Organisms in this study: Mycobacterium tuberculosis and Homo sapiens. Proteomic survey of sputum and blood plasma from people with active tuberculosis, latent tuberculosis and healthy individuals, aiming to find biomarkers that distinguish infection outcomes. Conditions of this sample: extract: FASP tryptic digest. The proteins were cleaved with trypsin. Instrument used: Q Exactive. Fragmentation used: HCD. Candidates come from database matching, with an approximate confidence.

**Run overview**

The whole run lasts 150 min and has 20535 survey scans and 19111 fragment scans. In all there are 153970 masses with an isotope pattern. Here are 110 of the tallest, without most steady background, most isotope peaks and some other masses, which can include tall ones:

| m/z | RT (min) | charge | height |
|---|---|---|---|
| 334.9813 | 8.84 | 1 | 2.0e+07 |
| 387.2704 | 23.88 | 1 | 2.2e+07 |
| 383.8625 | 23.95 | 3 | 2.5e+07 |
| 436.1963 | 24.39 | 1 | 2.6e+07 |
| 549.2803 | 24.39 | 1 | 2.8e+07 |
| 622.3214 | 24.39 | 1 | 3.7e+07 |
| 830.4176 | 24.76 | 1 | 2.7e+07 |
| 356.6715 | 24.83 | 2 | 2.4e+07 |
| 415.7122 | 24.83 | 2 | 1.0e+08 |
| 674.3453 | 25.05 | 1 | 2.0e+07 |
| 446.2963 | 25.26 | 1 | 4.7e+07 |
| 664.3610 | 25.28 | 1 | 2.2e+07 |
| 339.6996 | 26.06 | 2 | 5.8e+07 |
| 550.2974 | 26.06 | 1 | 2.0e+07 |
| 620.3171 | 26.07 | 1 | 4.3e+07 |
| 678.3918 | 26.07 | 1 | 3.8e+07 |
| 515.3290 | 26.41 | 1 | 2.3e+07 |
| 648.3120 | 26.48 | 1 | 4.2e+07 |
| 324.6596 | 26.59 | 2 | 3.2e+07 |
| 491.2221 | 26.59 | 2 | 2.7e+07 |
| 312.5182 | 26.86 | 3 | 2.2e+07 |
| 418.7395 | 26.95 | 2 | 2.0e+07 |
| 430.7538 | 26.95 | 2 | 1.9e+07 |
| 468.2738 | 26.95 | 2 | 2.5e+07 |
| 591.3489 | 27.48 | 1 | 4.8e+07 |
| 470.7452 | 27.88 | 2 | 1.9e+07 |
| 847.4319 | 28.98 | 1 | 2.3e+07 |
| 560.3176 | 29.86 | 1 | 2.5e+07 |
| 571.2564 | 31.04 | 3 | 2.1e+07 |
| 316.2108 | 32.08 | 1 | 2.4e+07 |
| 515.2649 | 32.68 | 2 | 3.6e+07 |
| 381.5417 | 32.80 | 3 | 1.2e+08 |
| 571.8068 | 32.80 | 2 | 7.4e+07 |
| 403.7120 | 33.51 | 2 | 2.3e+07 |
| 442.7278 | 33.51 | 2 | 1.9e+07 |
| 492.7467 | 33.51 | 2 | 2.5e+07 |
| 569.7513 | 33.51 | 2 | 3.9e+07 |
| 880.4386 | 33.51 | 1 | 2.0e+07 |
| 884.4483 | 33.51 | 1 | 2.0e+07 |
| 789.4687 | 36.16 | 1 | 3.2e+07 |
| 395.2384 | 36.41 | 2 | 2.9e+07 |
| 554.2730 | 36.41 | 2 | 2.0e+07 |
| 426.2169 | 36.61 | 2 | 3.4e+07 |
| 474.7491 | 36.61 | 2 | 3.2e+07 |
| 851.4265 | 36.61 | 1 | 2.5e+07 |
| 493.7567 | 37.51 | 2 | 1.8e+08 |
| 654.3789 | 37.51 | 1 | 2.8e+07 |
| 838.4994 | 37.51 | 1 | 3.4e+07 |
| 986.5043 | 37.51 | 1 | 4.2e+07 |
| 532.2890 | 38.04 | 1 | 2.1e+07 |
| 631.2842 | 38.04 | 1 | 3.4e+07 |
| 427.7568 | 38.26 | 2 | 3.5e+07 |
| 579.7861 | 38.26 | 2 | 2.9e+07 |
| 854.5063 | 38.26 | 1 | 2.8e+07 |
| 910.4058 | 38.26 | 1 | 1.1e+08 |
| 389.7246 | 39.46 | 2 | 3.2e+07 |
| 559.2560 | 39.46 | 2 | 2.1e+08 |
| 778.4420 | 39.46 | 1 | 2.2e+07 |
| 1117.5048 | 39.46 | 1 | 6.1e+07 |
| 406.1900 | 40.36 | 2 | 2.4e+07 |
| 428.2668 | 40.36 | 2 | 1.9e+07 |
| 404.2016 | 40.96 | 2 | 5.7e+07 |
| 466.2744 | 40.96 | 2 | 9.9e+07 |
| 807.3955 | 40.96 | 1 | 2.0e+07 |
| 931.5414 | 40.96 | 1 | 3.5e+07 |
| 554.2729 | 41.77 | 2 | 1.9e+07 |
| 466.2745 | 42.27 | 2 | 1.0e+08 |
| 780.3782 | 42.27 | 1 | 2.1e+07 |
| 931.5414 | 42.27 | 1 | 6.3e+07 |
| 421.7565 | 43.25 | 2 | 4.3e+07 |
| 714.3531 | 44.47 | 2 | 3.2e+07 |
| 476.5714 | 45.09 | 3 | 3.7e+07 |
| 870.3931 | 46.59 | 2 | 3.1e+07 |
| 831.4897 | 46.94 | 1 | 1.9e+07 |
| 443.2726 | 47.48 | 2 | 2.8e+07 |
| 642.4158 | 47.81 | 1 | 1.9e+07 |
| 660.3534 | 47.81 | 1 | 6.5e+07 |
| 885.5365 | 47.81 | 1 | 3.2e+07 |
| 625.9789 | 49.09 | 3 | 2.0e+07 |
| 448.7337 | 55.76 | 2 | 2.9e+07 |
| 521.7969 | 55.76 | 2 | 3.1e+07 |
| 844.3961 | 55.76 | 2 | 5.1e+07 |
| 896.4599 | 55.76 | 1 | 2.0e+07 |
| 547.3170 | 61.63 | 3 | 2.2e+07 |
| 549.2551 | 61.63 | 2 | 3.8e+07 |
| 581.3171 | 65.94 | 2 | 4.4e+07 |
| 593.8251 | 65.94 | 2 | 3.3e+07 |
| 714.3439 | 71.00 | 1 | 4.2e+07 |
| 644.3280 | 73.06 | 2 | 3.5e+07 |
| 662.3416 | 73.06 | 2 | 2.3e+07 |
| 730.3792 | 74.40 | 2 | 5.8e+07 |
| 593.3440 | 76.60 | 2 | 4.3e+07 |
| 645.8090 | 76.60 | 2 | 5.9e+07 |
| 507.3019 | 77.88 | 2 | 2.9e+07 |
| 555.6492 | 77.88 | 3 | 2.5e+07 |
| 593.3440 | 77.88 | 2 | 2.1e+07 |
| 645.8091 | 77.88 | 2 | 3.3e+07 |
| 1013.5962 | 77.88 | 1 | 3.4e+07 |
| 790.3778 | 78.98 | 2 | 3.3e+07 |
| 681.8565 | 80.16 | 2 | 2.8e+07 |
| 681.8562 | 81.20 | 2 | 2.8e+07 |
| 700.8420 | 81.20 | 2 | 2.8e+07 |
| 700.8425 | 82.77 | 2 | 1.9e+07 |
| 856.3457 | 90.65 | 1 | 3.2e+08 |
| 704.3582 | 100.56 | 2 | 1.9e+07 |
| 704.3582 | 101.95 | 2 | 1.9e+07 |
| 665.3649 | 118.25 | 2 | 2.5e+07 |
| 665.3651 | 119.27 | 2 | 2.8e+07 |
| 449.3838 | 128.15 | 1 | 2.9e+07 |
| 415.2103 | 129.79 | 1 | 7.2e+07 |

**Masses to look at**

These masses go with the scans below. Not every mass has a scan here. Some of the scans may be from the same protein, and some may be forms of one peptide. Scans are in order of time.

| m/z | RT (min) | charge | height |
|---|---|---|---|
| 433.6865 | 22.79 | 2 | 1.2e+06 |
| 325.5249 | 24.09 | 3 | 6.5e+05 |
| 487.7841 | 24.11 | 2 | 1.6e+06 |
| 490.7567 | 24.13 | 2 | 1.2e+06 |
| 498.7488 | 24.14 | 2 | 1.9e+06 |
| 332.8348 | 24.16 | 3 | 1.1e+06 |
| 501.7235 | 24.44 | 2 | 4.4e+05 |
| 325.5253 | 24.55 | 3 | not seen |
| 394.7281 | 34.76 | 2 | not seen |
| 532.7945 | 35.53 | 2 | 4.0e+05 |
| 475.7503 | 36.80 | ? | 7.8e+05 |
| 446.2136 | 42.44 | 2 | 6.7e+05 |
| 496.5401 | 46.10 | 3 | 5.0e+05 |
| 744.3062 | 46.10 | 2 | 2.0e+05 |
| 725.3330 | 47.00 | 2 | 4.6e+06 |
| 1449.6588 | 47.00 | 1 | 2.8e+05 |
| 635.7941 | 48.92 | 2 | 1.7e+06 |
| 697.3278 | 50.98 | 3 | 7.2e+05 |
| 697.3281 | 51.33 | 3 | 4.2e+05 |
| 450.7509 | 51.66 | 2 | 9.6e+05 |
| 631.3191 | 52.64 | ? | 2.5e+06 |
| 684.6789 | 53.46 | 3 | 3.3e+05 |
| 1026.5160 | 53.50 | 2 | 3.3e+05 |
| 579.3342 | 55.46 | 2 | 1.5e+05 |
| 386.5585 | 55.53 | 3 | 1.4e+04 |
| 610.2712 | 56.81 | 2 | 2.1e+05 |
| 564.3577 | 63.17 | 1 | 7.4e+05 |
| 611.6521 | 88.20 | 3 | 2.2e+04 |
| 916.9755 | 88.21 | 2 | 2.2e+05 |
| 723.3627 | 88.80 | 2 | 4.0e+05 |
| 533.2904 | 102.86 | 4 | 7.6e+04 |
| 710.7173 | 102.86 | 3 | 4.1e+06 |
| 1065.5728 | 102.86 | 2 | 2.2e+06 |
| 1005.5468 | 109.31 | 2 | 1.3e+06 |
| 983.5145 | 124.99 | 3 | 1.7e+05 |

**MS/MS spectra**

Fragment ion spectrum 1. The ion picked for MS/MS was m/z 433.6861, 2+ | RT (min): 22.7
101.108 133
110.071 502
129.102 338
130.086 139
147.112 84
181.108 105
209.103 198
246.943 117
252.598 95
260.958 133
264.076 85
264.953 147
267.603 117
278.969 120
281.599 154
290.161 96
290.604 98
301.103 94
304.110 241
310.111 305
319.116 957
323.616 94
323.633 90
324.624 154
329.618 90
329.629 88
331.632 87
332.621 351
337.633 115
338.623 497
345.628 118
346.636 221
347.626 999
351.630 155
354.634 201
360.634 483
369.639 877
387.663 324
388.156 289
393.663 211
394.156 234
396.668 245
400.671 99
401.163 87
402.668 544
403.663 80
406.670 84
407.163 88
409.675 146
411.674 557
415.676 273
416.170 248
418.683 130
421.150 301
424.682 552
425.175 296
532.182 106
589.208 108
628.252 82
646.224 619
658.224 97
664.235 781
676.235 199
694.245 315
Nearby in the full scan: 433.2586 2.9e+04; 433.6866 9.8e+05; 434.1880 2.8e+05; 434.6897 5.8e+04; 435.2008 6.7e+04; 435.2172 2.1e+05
Leading candidate: no peptide assigned

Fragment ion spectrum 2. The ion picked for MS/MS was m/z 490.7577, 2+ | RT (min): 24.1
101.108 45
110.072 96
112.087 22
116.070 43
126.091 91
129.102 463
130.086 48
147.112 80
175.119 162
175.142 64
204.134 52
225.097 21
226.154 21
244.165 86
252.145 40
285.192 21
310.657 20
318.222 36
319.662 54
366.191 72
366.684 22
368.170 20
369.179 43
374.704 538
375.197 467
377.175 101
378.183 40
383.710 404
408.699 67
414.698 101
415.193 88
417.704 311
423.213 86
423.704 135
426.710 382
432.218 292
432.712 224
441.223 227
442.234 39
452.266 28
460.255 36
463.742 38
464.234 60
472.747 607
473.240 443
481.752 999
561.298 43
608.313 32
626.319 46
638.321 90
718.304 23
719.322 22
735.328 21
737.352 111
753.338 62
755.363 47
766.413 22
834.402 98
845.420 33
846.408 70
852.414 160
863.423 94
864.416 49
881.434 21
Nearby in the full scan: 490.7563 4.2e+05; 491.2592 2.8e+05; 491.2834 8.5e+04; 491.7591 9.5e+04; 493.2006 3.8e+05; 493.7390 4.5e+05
Leading candidate: VDKKVEPK plus a calcium ion in place of two protons (+37.947 Da), site not determined
Confidence: 90%
Could also be: none close
Peak labels:
| m/z | ion |
|---|---|
| 147.112 | y1 |
| 244.165 | y2 |
| 638.321 | y5 |
| 319.662 | y5(2+) |
| 766.413 | y6 |
| 383.710 | y6(2+) |
| 881.434 | y7 |
| 441.223 | y7(2+) |
| 737.352 | b6 |
| 369.179 | b6(2+) |
| 834.402 | b7 |
| 417.704 | b7(2+) |
| 129.102 | y1-H2O |
| 130.086 | y1-NH3 |
| 226.154 | y2-H2O |
| 310.657 | y5-H2O(2+) |
| 374.704 | y6-H2O(2+) |
| 375.197 | y6-NH3(2+) |
| 863.423 | y7-H2O |
| 864.416 | y7-NH3 |
| 432.218 | y7-H2O(2+) |
| 432.712 | y7-NH3(2+) |
| 408.699 | b7-H2O(2+) |
| 481.752 | precursor-H2O(2+) |
| 101.108 | K immonium |

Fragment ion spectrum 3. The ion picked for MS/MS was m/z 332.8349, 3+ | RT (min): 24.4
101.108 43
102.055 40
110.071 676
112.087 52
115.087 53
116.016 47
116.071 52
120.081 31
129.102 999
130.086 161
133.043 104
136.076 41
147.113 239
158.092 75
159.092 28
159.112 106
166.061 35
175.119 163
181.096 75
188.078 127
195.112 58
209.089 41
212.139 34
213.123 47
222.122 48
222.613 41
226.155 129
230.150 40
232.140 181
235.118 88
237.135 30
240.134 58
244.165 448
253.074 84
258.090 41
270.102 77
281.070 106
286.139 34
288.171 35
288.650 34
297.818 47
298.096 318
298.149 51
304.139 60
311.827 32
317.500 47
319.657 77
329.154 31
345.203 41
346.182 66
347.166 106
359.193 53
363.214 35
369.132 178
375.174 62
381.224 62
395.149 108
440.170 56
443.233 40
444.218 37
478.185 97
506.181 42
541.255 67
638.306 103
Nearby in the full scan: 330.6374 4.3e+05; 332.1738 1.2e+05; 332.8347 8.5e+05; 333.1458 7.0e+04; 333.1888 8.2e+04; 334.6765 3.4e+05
Leading candidate: TKEPC[Carbamidomethyl]HPK
Confidence: 99%
Could also be: none close
Peak labels:
| m/z | ion |
|---|---|
| 147.113 | y1 |
| 244.165 | y2 |
| 381.224 | y3 |
| 541.255 | y4 |
| 638.306 | y5 |
| 319.657 | y5(2+) |
| 230.150 | b2 |
| 359.193 | b3 |
| 129.102 | y1-H2O |
| 130.086 | y1-NH3 |
| 226.155 | y2-H2O |
| 363.214 | y3-H2O |
| 375.174 | y6-H2O(2+) |
| 212.139 | b2-H2O |
| 213.123 | b2-NH3 |
| 395.149 | PC[Carbamidomethyl]H internal |
| 101.108 | K immonium |
| 102.055 | E immonium |
| 110.071 | H immonium |
| 133.043 | C(cam) immonium |

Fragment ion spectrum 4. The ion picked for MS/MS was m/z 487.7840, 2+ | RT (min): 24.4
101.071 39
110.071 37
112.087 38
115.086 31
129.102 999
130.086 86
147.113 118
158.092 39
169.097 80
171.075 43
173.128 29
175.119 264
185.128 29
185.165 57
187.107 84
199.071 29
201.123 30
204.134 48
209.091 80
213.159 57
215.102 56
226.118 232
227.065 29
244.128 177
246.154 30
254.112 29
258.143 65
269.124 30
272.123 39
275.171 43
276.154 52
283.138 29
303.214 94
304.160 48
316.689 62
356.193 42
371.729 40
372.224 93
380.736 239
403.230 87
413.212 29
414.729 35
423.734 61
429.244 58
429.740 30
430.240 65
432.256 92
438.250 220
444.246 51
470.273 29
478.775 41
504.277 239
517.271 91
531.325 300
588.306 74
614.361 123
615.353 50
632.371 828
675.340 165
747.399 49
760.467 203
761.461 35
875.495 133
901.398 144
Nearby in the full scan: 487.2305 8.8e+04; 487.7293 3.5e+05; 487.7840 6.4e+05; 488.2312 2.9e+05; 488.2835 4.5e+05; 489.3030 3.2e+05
Leading candidate: VDKTVERK
Confidence: 99%
Could also be: none close
Peak labels:
| m/z | ion |
|---|---|
| 147.113 | y1 |
| 303.214 | y2 |
| 432.256 | y3 |
| 531.325 | y4 |
| 632.371 | y5 |
| 316.689 | y5(2+) |
| 760.467 | y6 |
| 380.736 | y6(2+) |
| 875.495 | y7 |
| 438.250 | y7(2+) |
| 215.102 | b2 |
| 444.246 | b4 |
| 414.729 | b7(2+) |
| 129.102 | y1-H2O |
| 130.086 | y1-NH3 |
| 614.361 | y5-H2O |
| 371.729 | y6-H2O(2+) |
| 372.224 | y6-NH3(2+) |
| 429.244 | y7-H2O(2+) |
| 429.740 | y7-NH3(2+) |
| 187.107 | a2 |
| 478.775 | precursor-H2O(2+) |
| 173.128 | TV-CO internal |
| 201.123 | TV internal |
| 244.128 | DK internal |
| 112.087 | R-NH3 immonium |

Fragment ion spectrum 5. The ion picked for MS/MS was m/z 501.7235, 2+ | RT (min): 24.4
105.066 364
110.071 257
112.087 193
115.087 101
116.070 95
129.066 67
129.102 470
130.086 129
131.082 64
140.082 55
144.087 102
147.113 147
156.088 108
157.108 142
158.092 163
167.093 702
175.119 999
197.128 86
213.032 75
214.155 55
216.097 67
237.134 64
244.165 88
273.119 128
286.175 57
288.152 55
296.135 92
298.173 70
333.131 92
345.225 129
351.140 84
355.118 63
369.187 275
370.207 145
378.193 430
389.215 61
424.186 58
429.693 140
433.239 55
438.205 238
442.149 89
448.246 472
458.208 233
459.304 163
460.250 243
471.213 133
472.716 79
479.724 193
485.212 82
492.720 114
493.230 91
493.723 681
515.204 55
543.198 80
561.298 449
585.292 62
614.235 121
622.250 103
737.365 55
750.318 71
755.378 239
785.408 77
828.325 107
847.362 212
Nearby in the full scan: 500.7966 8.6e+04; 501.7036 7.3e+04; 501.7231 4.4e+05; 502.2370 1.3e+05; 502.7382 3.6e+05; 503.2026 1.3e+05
Leading candidate: SC[Carbamidomethyl]H[Carbamidomethyl]TAVDR
Confidence: 90%
Could also be: none close
Peak labels:
| m/z | ion |
|---|---|
| 175.119 | y1 |
| 389.215 | y3 |
| 460.250 | y4 |
| 561.298 | y5 |
| 755.378 | y6 |
| 378.193 | y6(2+) |
| 458.208 | y7(2+) |
| 442.149 | b3 |
| 543.198 | b4 |
| 614.235 | b5 |
| 828.325 | b7 |
| 157.108 | y1-H2O |
| 158.092 | y1-NH3 |
| 273.119 | y2-NH3 |
| 737.365 | y6-H2O |
| 369.187 | y6-H2O(2+) |
| 515.204 | a4 |
| 492.720 | precursor-H2O(2+) |
| 110.071 | H immonium |
| 112.087 | R-NH3 immonium |

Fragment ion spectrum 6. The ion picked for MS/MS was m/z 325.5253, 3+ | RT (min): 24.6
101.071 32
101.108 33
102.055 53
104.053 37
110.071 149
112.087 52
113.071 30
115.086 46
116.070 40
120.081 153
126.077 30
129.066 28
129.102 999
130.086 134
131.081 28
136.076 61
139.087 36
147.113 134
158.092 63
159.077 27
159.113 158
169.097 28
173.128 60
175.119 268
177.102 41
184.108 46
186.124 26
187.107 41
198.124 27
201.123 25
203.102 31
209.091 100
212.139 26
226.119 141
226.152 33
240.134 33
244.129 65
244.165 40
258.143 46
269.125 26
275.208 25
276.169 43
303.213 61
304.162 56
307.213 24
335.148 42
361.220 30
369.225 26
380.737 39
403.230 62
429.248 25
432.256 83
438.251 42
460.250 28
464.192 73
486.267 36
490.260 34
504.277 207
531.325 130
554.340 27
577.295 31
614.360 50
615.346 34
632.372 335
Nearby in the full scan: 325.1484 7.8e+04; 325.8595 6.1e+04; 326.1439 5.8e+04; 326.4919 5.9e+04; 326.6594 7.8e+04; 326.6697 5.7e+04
Same neutral mass as scan 4, at another charge and at about the same time. Recurring here: that scan's y1, y2, y3, y4, y5, y6(2+) and y7(2+).
Leading candidate: VDKTVERK
Confidence: 99%
Could also be: none close
Peak labels:
| m/z | ion |
|---|---|
| 147.113 | y1 |
| 303.213 | y2 |
| 432.256 | y3 |
| 531.325 | y4 |
| 632.372 | y5 |
| 380.737 | y6(2+) |
| 438.251 | y7(2+) |
| 129.102 | y1-H2O |
| 130.086 | y1-NH3 |
| 614.360 | y5-H2O |
| 615.346 | y5-NH3 |
| 429.248 | y7-H2O(2+) |
| 187.107 | a2 |
| 486.267 | TVER internal |
| 101.108 | K immonium |
| 102.055 | E immonium |
| 112.087 | R-NH3 immonium |

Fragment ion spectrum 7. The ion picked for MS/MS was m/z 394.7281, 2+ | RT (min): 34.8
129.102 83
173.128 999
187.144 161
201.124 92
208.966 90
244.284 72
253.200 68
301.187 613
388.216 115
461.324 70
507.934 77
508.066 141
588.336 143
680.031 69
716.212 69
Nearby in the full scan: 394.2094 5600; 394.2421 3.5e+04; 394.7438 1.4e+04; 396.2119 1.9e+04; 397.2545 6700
Leading candidate: SLSLSPGK
Confidence: 90%
Could also be: none close
Peak labels:
| m/z | ion |
|---|---|
| 301.187 | y3 |
| 388.216 | y4 |
| 588.336 | y6 |
| 201.124 | b2 |
| 129.102 | y1-H2O |
| 173.128 | a2 |

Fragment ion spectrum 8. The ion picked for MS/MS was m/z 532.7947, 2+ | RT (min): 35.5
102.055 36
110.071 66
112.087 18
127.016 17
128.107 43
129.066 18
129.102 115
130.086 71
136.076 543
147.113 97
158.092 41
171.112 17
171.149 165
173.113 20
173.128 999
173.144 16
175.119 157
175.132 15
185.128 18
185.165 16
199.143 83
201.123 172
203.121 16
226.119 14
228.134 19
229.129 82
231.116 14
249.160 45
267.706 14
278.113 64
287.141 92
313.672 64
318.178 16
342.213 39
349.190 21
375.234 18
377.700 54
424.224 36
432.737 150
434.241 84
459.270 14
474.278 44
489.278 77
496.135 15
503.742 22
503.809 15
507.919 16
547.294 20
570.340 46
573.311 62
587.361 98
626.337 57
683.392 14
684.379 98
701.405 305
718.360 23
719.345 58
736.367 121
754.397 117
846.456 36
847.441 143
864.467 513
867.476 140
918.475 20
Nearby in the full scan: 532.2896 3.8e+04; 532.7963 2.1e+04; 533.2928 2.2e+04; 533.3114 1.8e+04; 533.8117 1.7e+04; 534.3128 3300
Leading candidate: SLYNLRGNK
Confidence: 99%
Could also be: none close
Peak labels:
| m/z | ion |
|---|---|
| 147.113 | y1 |
| 318.178 | y3 |
| 474.278 | y4 |
| 587.361 | y5 |
| 701.405 | y6 |
| 864.467 | y7 |
| 432.737 | y7(2+) |
| 489.278 | y8(2+) |
| 201.123 | b2 |
| 918.475 | b8 |
| 129.102 | y1-H2O |
| 130.086 | y1-NH3 |
| 229.129 | y4-NH3(2+) |
| 570.340 | y5-NH3 |
| 684.379 | y6-NH3 |
| 847.441 | y7-NH3 |
| 424.224 | y7-NH3(2+) |
| 173.128 | a2 |
| 228.134 | NL internal |
| 278.113 | YN internal |
| 547.294 | YNLR internal |
| 112.087 | R-NH3 immonium |
| 136.076 | Y immonium |
Looks chimeric with: VVLGAHNLSR [z=2] - y1 175.119, b2 199.143, y3 375.234, y5 626.337, y7 754.397, y8 867.476

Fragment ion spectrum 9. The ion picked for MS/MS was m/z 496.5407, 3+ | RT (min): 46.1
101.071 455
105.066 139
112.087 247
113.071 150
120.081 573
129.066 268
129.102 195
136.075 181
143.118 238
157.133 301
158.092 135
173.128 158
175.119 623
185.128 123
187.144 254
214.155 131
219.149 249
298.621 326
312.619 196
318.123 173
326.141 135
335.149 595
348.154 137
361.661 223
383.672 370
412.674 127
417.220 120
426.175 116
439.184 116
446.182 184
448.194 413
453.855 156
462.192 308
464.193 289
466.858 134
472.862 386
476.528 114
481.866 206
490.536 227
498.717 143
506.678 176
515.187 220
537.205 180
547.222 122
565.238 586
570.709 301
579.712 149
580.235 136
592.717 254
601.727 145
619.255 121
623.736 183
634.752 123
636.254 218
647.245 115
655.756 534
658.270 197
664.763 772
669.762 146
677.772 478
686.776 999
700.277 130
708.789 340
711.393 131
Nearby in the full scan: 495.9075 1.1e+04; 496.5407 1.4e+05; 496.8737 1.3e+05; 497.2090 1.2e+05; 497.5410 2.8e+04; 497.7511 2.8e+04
Leading candidate: AGLENTVAETEC[Carbamidomethyl]R and a calcium ion in place of two protons (+37.947 Da), position not fixed by the fragments
Confidence: 90%
Could also be: none close
Peak labels:
| m/z | ion |
|---|---|
| 175.119 | y1 |
| 335.149 | y2 |
| 464.193 | y3 |
| 565.238 | y4 |
| 623.736 | y10(2+) |
| 453.855 | y11(3+) |
| 708.789 | y12(2+) |
| 472.862 | y12(3+) |
| 129.066 | b2 |
| 158.092 | y1-NH3 |
| 318.123 | y2-NH3 |
| 446.182 | y3-H2O |
| 700.277 | y12-NH3(2+) |
| 101.071 | a2 |
| 214.155 | a3 |
| 490.536 | precursor-H2O(3+) |
| 112.087 | R-NH3 immonium |

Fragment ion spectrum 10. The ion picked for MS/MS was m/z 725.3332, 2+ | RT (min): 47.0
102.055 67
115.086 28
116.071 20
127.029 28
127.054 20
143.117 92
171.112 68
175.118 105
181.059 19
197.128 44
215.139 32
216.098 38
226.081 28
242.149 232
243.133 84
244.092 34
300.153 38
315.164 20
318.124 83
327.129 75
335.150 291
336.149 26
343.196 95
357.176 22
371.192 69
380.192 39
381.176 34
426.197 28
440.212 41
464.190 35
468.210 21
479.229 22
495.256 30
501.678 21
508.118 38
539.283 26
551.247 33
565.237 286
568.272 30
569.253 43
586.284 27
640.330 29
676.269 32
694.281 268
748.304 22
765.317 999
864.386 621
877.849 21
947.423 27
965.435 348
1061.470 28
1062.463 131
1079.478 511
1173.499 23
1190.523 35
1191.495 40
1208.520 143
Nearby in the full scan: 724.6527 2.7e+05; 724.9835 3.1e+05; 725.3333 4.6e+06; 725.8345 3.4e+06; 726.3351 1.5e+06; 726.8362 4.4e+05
Relative to scan 9, the neutral mass is about 37.95 Da lighter. Shared peaks include scan 9's y1, y2, y3 and y4.
Leading candidate: AGLENTVAETEC[Carbamidomethyl]R
Confidence: 99%
Could also be: none close
Peak labels:
| m/z | ion |
|---|---|
| 175.118 | y1 |
| 335.150 | y2 |
| 464.190 | y3 |
| 565.237 | y4 |
| 694.281 | y5 |
| 765.317 | y6 |
| 864.386 | y7 |
| 965.435 | y8 |
| 1079.478 | y9 |
| 1208.520 | y10 |
| 242.149 | b3 |
| 371.192 | b4 |
| 586.284 | b6 |
| 318.124 | y2-NH3 |
| 676.269 | y5-H2O |
| 947.423 | y8-H2O |
| 1061.470 | y9-H2O |
| 1191.495 | y10-NH3 |
| 468.210 | b5-NH3 |
| 568.272 | b6-H2O |
| 569.253 | b6-NH3 |
| 343.196 | a4 |
| 143.117 | GL-CO internal |
| 171.112 | GL internal |
| 215.139 | LE-CO internal |
| 216.098 | NT internal |
| 226.081 | EN-H2O internal |
| 243.133 | LE internal |
| 244.092 | EN internal |
| 300.153 | GLE internal |
| 315.164 | NTV internal |
| 357.176 | LEN internal |
| 102.055 | E immonium |

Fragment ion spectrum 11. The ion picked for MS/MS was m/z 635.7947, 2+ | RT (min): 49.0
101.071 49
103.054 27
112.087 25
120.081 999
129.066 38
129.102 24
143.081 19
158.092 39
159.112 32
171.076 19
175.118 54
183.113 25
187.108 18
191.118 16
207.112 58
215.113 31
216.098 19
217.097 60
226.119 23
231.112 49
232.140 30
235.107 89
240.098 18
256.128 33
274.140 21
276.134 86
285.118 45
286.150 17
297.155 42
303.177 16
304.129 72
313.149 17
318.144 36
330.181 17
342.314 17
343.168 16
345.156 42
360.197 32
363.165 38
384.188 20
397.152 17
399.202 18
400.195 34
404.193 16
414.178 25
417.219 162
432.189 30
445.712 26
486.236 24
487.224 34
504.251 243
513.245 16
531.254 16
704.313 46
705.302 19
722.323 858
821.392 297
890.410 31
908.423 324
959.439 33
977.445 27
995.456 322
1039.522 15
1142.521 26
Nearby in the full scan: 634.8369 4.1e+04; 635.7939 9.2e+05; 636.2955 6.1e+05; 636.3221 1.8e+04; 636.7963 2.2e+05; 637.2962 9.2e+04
Leading candidate: GAFSSVSMSGGAGR
Confidence: 99%
Could also be: none close
Peak labels:
| m/z | ion |
|---|---|
| 175.118 | y1 |
| 232.140 | y2 |
| 303.177 | y3 |
| 360.197 | y4 |
| 417.219 | y5 |
| 504.251 | y6 |
| 722.323 | y8 |
| 821.392 | y9 |
| 908.423 | y10 |
| 995.456 | y11 |
| 1142.521 | y12 |
| 129.066 | b2 |
| 276.134 | b3 |
| 363.165 | b4 |
| 158.092 | y1-NH3 |
| 215.113 | y2-NH3 |
| 286.150 | y3-NH3 |
| 343.168 | y4-NH3 |
| 400.195 | y5-NH3 |
| 486.236 | y6-H2O |
| 487.224 | y6-NH3 |
| 704.313 | y8-H2O |
| 705.302 | y8-NH3 |
| 890.410 | y10-H2O |
| 445.712 | y10-H2O(2+) |
| 977.445 | y11-H2O |
| 345.156 | b4-H2O |
| 432.189 | b5-H2O |
| 531.254 | b6-H2O |
| 101.071 | a2 |
| 159.112 | SV-CO internal |
| 187.108 | SV internal |
| 207.112 | FS-CO internal |
| 217.097 | FS-H2O internal |
| 235.107 | FS internal |
| 256.128 | SSV-H2O internal |
| 274.140 | SSV internal |
| 112.087 | R-NH3 immonium |
| 120.081 | F immonium |

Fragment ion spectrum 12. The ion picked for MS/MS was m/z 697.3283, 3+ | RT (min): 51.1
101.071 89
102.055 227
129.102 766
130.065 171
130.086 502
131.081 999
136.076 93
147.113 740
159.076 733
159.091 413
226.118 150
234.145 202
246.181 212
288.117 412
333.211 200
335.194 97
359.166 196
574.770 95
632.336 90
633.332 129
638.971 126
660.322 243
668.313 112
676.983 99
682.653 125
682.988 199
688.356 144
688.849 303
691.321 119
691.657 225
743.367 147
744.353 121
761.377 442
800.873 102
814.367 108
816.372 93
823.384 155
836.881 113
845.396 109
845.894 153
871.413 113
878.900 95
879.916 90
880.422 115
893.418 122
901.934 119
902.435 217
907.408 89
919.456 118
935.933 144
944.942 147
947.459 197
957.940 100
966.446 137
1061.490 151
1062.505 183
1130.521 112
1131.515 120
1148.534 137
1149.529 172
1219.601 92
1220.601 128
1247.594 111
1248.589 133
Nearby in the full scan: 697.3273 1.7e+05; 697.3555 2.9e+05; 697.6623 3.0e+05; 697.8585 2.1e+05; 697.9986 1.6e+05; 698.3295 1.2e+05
Leading candidate: SAELNKEVSTNTAMIQTSK with a calcium ion in place of two protons (+37.947 Da) (unlocalised)
Confidence: 40%
Could also be: none close
Peak labels:
| m/z | ion |
|---|---|
| 147.113 | y1 |
| 234.145 | y2 |
| 335.194 | y3 |
| 845.396 | y15(2+) |
| 901.934 | y16(2+) |
| 966.446 | y17(2+) |
| 159.076 | b2 |
| 288.117 | b3 |
| 814.367 | b15(2+) |
| 129.102 | y1-H2O |
| 130.086 | y1-NH3 |
| 836.881 | y15-NH3(2+) |
| 893.418 | y16-NH3(2+) |
| 957.940 | y17-NH3(2+) |
| 131.081 | a2 |
| 691.321 | precursor-H2O(3+) |
| 691.657 | precursor-NH3(3+) |
| 101.071 | Q immonium |
| 102.055 | E immonium |
| 845.894 | y15(2+) isotope |
| 902.435 | y16(2+) isotope |

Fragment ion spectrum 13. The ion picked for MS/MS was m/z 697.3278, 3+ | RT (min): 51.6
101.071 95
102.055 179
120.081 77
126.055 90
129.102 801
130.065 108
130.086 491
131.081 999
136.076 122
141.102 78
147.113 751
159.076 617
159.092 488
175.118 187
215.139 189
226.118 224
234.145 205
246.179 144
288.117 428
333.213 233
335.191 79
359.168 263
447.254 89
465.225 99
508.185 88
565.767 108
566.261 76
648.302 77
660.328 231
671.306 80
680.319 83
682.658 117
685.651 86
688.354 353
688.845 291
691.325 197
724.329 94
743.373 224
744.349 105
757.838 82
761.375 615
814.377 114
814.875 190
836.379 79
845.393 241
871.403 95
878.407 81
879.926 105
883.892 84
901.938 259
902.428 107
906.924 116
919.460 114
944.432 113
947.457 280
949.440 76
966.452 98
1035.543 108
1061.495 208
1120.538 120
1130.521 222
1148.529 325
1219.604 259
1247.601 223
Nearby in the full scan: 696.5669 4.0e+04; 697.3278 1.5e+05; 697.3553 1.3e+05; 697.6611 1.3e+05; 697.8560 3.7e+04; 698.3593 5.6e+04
Leading candidate: SAELNKEVSTNTAMIQTSK with a calcium ion in place of two protons (+37.947 Da) (unlocalised)
Confidence: 90%
Could also be: none close
Peak labels:
| m/z | ion |
|---|---|
| 147.113 | y1 |
| 234.145 | y2 |
| 335.191 | y3 |
| 724.329 | y13(2+) |
| 845.393 | y15(2+) |
| 901.938 | y16(2+) |
| 966.452 | y17(2+) |
| 159.076 | b2 |
| 288.117 | b3 |
| 757.838 | b14(2+) |
| 814.377 | b15(2+) |
| 878.407 | b16(2+) |
| 129.102 | y1-H2O |
| 130.086 | y1-NH3 |
| 159.092 | y3-H2O(2+) |
| 761.375 | y7-NH3 |
| 836.379 | y15-H2O(2+) |
| 131.081 | a2 |
| 691.325 | precursor-H2O(3+) |
| 101.071 | Q immonium |
| 102.055 | E immonium |
| 814.875 | b15(2+) isotope |

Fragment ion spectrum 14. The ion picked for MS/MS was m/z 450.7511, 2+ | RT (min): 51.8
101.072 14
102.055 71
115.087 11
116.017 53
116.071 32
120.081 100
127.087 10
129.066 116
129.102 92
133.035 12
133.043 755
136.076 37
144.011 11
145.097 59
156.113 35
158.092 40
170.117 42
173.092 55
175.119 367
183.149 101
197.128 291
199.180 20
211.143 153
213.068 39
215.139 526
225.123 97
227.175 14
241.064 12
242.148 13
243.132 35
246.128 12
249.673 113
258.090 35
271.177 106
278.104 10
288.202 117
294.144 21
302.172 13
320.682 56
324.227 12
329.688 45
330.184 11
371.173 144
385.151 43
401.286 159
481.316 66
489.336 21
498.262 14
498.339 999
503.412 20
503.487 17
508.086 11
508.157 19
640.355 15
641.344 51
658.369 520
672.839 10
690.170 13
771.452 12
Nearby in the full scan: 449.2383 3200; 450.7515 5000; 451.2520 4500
Leading candidate: EIC[Carbamidomethyl]PLIR
Confidence: 99%
Could also be: none close
Peak labels:
| m/z | ion |
|---|---|
| 175.119 | y1 |
| 288.202 | y2 |
| 401.286 | y3 |
| 498.339 | y4 |
| 249.673 | y4(2+) |
| 658.369 | y5 |
| 329.688 | y5(2+) |
| 771.452 | y6 |
| 243.132 | b2 |
| 158.092 | y1-NH3 |
| 271.177 | y2-NH3 |
| 481.316 | y4-NH3 |
| 641.344 | y5-NH3 |
| 225.123 | b2-H2O |
| 385.151 | b3-H2O |
| 102.055 | a1 |
| 215.139 | a2 |
| 183.149 | PL-CO internal |
| 199.180 | LI-CO internal |
| 211.143 | PL internal |
| 227.175 | LI internal |
| 258.090 | C[Carbamidomethyl]P internal |
| 324.227 | PLI internal |
| 371.173 | IC[Carbamidomethyl]P internal |
| 133.043 | C(cam) immonium |

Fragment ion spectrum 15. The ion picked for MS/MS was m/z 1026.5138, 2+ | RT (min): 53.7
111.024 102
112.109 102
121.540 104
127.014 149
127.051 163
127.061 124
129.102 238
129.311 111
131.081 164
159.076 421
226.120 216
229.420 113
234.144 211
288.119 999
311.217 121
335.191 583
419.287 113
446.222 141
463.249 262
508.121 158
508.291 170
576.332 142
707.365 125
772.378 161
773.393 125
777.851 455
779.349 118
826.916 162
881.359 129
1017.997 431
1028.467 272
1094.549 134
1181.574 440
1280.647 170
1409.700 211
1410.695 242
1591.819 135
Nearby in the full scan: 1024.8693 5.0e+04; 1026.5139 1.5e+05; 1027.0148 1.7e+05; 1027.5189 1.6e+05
Compared with scan 13, the neutral mass is about 37.95 Da lighter. The peaks in common include that scan's b2, b3, y2 and y3.
Leading candidate: SAELNKEVSTNTAMIQTSK
Confidence: 99%
Could also be: none close
Peak labels:
| m/z | ion |
|---|---|
| 234.144 | y2 |
| 335.191 | y3 |
| 463.249 | y4 |
| 576.332 | y5 |
| 707.365 | y6 |
| 1094.549 | y10 |
| 1181.574 | y11 |
| 1280.647 | y12 |
| 1409.700 | y13 |
| 159.076 | b2 |
| 288.119 | b3 |
| 772.378 | b7 |
| 129.102 | y1-H2O |
| 446.222 | y4-NH3 |
| 131.081 | a2 |
| 1017.997 | precursor-NH3(2+) |
| 1410.695 | y13 isotope |

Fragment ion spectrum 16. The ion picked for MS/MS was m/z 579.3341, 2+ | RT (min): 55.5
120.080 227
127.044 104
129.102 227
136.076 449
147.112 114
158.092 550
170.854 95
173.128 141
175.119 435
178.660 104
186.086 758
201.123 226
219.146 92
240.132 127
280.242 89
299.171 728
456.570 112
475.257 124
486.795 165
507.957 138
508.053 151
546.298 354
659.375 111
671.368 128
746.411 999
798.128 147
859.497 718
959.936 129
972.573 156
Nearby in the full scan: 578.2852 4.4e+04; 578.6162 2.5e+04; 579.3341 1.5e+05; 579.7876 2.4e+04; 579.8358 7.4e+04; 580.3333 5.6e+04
Leading candidate: NALLSLAKGDR
Confidence: 99%
Could also be: none close
Peak labels:
| m/z | ion |
|---|---|
| 175.119 | y1 |
| 475.257 | y4 |
| 546.298 | y5 |
| 659.375 | y6 |
| 746.411 | y7 |
| 859.497 | y8 |
| 972.573 | y9 |
| 486.795 | y9(2+) |
| 186.086 | b2 |
| 299.171 | b3 |
| 158.092 | a2 |
| 173.128 | LS-CO internal |
| 201.123 | LS internal |

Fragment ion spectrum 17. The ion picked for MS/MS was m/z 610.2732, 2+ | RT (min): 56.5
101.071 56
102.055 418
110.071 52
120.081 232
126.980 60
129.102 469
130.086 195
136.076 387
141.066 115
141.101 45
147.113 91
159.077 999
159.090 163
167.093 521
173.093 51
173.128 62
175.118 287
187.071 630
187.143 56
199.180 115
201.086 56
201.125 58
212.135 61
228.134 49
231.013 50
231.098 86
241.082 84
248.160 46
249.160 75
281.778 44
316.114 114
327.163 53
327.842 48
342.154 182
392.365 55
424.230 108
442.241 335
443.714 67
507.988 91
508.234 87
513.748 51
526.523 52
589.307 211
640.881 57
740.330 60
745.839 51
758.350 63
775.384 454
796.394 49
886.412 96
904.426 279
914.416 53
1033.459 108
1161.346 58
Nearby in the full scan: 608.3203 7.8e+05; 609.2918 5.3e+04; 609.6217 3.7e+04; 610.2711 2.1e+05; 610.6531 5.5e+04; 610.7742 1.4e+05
Leading candidate: DAEEWFH[Carbamidomethyl]TK
Confidence: 90%
Could also be: none close
Peak labels:
| m/z | ion |
|---|---|
| 147.113 | y1 |
| 248.160 | y2 |
| 442.241 | y3 |
| 589.307 | y4 |
| 775.384 | y5 |
| 904.426 | y6 |
| 1033.459 | y7 |
| 187.071 | b2 |
| 316.114 | b3 |
| 129.102 | y1-H2O |
| 130.086 | y1-NH3 |
| 424.230 | y3-H2O |
| 758.350 | y5-NH3 |
| 886.412 | y6-H2O |
| 443.714 | y6-H2O(2+) |
| 508.234 | y7-H2O(2+) |
| 159.077 | a2 |
| 173.093 | AE-CO internal |
| 201.086 | AE internal |
| 342.154 | FH[Carbamidomethyl] internal |
| 102.055 | E immonium |
| 110.071 | H immonium |
| 120.081 | F immonium |
| 159.090 | W immonium |

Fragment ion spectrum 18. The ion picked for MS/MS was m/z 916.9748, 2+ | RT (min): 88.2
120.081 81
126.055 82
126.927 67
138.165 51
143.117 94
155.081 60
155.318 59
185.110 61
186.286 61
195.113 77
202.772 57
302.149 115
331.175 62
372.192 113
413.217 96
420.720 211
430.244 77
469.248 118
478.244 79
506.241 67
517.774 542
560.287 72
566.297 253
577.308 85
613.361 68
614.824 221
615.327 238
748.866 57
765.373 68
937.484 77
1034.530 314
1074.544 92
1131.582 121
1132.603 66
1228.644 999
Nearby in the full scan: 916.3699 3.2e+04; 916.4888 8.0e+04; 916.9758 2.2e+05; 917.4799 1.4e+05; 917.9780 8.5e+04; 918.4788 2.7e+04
Leading candidate: FGPGFVPPPPPPPYGPGR
Confidence: 90%
Could also be: none close
Peak labels:
| m/z | ion |
|---|---|
| 937.484 | y9 |
| 469.248 | y9(2+) |
| 1034.530 | y10 |
| 517.774 | y10(2+) |
| 1131.582 | y11 |
| 566.297 | y11(2+) |
| 1228.644 | y12 |
| 614.824 | y12(2+) |
| 302.149 | b3 |
| 506.241 | b5 |
| 478.244 | a5 |
| 155.081 | GP internal |
| 195.113 | PP internal |
| 120.081 | F immonium |
| 615.327 | y12(2+) isotope |

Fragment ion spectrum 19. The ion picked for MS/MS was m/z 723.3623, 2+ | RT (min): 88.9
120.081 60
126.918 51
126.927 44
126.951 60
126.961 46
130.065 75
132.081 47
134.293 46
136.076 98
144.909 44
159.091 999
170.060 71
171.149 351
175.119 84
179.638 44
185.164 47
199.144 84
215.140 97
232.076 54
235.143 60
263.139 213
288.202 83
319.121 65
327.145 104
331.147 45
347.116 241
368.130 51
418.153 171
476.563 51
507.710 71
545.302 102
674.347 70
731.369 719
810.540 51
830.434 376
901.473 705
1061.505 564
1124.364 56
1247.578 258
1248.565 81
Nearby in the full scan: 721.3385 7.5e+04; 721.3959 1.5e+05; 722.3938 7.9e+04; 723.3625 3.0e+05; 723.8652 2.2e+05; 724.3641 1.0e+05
Leading candidate: VVWC[Carbamidomethyl]AVGEQELR
Confidence: 99%
Could also be: none close
Peak labels:
| m/z | ion |
|---|---|
| 175.119 | y1 |
| 288.202 | y2 |
| 545.302 | y4 |
| 674.347 | y5 |
| 731.369 | y6 |
| 830.434 | y7 |
| 901.473 | y8 |
| 1061.505 | y9 |
| 1247.578 | y10 |
| 199.144 | b2 |
| 171.149 | a2 |
| 232.076 | C[Carbamidomethyl]A internal |
| 319.121 | WC[Carbamidomethyl]-CO internal |
| 347.116 | WC[Carbamidomethyl] internal |
| 418.153 | WC[Carbamidomethyl]A internal |
| 159.091 | W immonium |

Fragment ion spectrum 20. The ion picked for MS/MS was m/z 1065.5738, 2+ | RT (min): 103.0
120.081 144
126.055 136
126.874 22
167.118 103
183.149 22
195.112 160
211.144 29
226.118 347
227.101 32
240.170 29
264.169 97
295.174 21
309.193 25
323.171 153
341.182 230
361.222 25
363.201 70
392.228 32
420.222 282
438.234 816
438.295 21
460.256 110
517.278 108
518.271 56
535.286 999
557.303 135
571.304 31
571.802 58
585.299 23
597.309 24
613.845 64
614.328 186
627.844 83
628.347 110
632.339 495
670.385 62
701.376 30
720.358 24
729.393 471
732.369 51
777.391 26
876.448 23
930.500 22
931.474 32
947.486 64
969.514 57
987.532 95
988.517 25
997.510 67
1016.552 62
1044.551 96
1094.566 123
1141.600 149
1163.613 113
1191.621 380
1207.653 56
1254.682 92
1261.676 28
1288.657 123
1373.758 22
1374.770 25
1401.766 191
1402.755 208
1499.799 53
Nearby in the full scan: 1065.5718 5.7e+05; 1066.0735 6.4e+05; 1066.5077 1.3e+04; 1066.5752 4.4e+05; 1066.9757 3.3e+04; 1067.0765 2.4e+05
Leading candidate: IPPPPPAPYGPGIFPPPPPQP
Confidence: 99%
Could also be: none close
Peak labels:
| m/z | ion |
|---|---|
| 341.182 | y3 |
| 438.234 | y4 |
| 535.286 | y5 |
| 632.339 | y6 |
| 729.393 | y7 |
| 211.144 | b2 |
| 670.385 | b7 |
| 930.500 | b9 |
| 987.532 | b10 |
| 1141.600 | b12 |
| 1254.682 | b13 |
| 1401.766 | b14 |
| 226.118 | y2-H2O |
| 227.101 | y2-NH3 |
| 323.171 | y3-H2O |
| 420.222 | y4-H2O |
| 969.514 | b10-H2O |
| 183.149 | a2 |
| 1373.758 | a14 |
| 167.118 | PP-CO internal |
| 195.112 | PP internal |
| 363.201 | PPPA internal |
| 460.256 | PPPPA internal |
| 517.278 | PPPPQ internal |
| 557.303 | PPPPPA internal |
| 585.299 | PYGPGI internal |
| 614.328 | PPPPPQ internal |
| 120.081 | F immonium |
| 1374.770 | a14 isotope |

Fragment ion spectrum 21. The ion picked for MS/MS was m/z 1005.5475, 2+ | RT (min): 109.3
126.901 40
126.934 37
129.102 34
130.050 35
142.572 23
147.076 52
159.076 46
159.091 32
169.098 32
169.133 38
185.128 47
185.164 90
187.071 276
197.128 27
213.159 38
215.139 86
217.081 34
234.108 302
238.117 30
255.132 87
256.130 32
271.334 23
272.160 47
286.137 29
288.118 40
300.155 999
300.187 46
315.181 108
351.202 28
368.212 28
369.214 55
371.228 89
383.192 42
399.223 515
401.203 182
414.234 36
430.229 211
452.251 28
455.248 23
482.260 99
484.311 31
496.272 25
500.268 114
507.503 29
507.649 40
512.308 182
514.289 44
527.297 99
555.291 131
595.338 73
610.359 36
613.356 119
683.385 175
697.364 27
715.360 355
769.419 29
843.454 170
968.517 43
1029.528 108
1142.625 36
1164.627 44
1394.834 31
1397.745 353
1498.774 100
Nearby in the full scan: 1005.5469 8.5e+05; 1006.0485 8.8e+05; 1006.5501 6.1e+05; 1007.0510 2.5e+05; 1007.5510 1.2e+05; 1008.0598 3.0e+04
Leading candidate: unknown

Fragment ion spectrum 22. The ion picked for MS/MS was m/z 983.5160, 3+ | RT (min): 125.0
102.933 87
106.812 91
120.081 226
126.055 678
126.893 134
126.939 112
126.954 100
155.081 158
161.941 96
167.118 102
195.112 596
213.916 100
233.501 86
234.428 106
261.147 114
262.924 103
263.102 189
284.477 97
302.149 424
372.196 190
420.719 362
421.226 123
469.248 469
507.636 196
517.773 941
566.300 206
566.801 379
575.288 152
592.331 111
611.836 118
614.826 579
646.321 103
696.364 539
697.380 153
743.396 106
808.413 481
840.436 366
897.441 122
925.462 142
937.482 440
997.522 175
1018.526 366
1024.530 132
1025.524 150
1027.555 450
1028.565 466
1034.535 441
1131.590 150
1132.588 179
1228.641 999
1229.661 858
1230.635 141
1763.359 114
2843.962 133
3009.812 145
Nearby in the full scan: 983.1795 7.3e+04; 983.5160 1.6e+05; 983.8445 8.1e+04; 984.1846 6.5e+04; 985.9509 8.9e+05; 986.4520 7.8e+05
Leading candidate: no confident match

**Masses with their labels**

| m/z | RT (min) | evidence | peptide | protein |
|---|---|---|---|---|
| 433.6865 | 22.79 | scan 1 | unknown | - |
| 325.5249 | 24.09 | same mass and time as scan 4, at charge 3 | VDKTVERK | IGHG2 |
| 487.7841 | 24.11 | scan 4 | VDKTVERK | IGHG2 |
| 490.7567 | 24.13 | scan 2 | VDKKVEPK and a calcium ion in place of two protons (+37.947 Da), position not fixed by the fragments | Immunoglobulin gamma-1 heavy chain (P0DOX5) (or a close relative) |
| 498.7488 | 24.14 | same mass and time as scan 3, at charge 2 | TKEPC[Carbamidomethyl]HPK | SPRR1A (or a close relative) |
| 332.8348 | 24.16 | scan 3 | TKEPC[Carbamidomethyl]HPK | SPRR1A (or a close relative) |
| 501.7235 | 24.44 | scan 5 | SC[Carbamidomethyl]H[Carbamidomethyl]TAVDR | LTF |
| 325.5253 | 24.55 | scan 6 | VDKTVERK | IGHG2 |
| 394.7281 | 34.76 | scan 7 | SLSLSPGK | Immunoglobulin gamma-1 heavy chain (P0DOX5) |
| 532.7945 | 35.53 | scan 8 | SLYNLRGNK | KRT4 (or a close relative), a contaminant |
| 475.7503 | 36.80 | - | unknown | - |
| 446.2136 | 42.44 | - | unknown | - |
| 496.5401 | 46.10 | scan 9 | AGLENTVAETEC[Carbamidomethyl]R, carrying a calcium ion in place of two protons (+37.947 Da) at an undetermined site | KRT13 (or a close relative), a contaminant |
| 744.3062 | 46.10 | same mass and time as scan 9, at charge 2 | AGLENTVAETEC[Carbamidomethyl]R plus a calcium ion in place of two protons (+37.947 Da), site not determined | KRT13 (or a close relative), a contaminant |
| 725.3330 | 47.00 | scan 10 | AGLENTVAETEC[Carbamidomethyl]R | KRT13 (or a close relative), a contaminant |
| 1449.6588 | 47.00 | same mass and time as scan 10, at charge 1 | AGLENTVAETEC[Carbamidomethyl]R | KRT13 (or a close relative), a contaminant |
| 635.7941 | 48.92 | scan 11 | GAFSSVSMSGGAGR | KRT4 (or a close relative), a contaminant |
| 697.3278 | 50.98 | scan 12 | SAELNKEVSTNTAMIQTSK plus a calcium ion in place of two protons (+37.947 Da), site not determined (only a guess) | KRT13 (or a close relative), a contaminant, if the peptide is right |
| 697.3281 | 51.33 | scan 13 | SAELNKEVSTNTAMIQTSK, carrying a calcium ion in place of two protons (+37.947 Da) at an undetermined site | KRT13 (or a close relative), a contaminant |
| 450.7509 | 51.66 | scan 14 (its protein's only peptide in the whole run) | EIC[Carbamidomethyl]PLIR | BPIFA2 (rests on one peptide) |
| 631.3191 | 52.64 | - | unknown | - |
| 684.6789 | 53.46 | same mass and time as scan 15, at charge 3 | SAELNKEVSTNTAMIQTSK | KRT13 (or a close relative), a contaminant |
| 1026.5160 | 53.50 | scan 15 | SAELNKEVSTNTAMIQTSK | KRT13 (or a close relative), a contaminant |
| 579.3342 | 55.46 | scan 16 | NALLSLAKGDR | ANXA1 |
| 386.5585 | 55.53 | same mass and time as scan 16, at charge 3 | NALLSLAKGDR | ANXA1 |
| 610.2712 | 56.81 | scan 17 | DAEEWFH[Carbamidomethyl]TK | KRT13 (or a close relative), a contaminant |
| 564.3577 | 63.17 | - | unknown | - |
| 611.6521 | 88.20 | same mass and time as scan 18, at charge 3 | FGPGFVPPPPPPPYGPGR | SMR3B |
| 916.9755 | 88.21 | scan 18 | FGPGFVPPPPPPPYGPGR | SMR3B |
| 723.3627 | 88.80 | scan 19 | VVWC[Carbamidomethyl]AVGEQELR | LTF |
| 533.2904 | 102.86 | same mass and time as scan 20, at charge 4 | IPPPPPAPYGPGIFPPPPPQP | SMR3B |
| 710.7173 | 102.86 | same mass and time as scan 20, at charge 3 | IPPPPPAPYGPGIFPPPPPQP | SMR3B |
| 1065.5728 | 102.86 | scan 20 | IPPPPPAPYGPGIFPPPPPQP | SMR3B |
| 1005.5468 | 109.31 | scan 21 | unknown | - |
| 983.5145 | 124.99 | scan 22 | unknown | - |

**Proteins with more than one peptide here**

- Scans 2 and 7: 2 peptides of Immunoglobulin gamma-1 heavy chain (P0DOX5). These scans cover residues 213-220 and 442-449 of its 449 residues. 1 of the peptides could also come from a close relative.
- Scans 5 and 19: 2 peptides of Lactotransferrin (LTF, P02788). These scans cover residues 364-375 and 477-484 of its 710 residues.
- Scans 8 and 11: 2 peptides of Keratin, type II cytoskeletal 4 (KRT4, P19013), a common contaminant. These scans cover residues 28-41 and 51-59 of its 520 residues.
- Scans 9, 10, 13, 15 and 17: 3 peptides of Keratin, type I cytoskeletal 13 (KRT13, P13646), a common contaminant. These scans cover residues 291-318 and 343-355 of its 458 residues. Scan 12 may belong here too.
- Scans 18 and 20: 2 peptides of Submaxillary gland androgen-regulated protein 3B (SMR3B, P02814). These scans cover residues 41-79 of its 79 residues.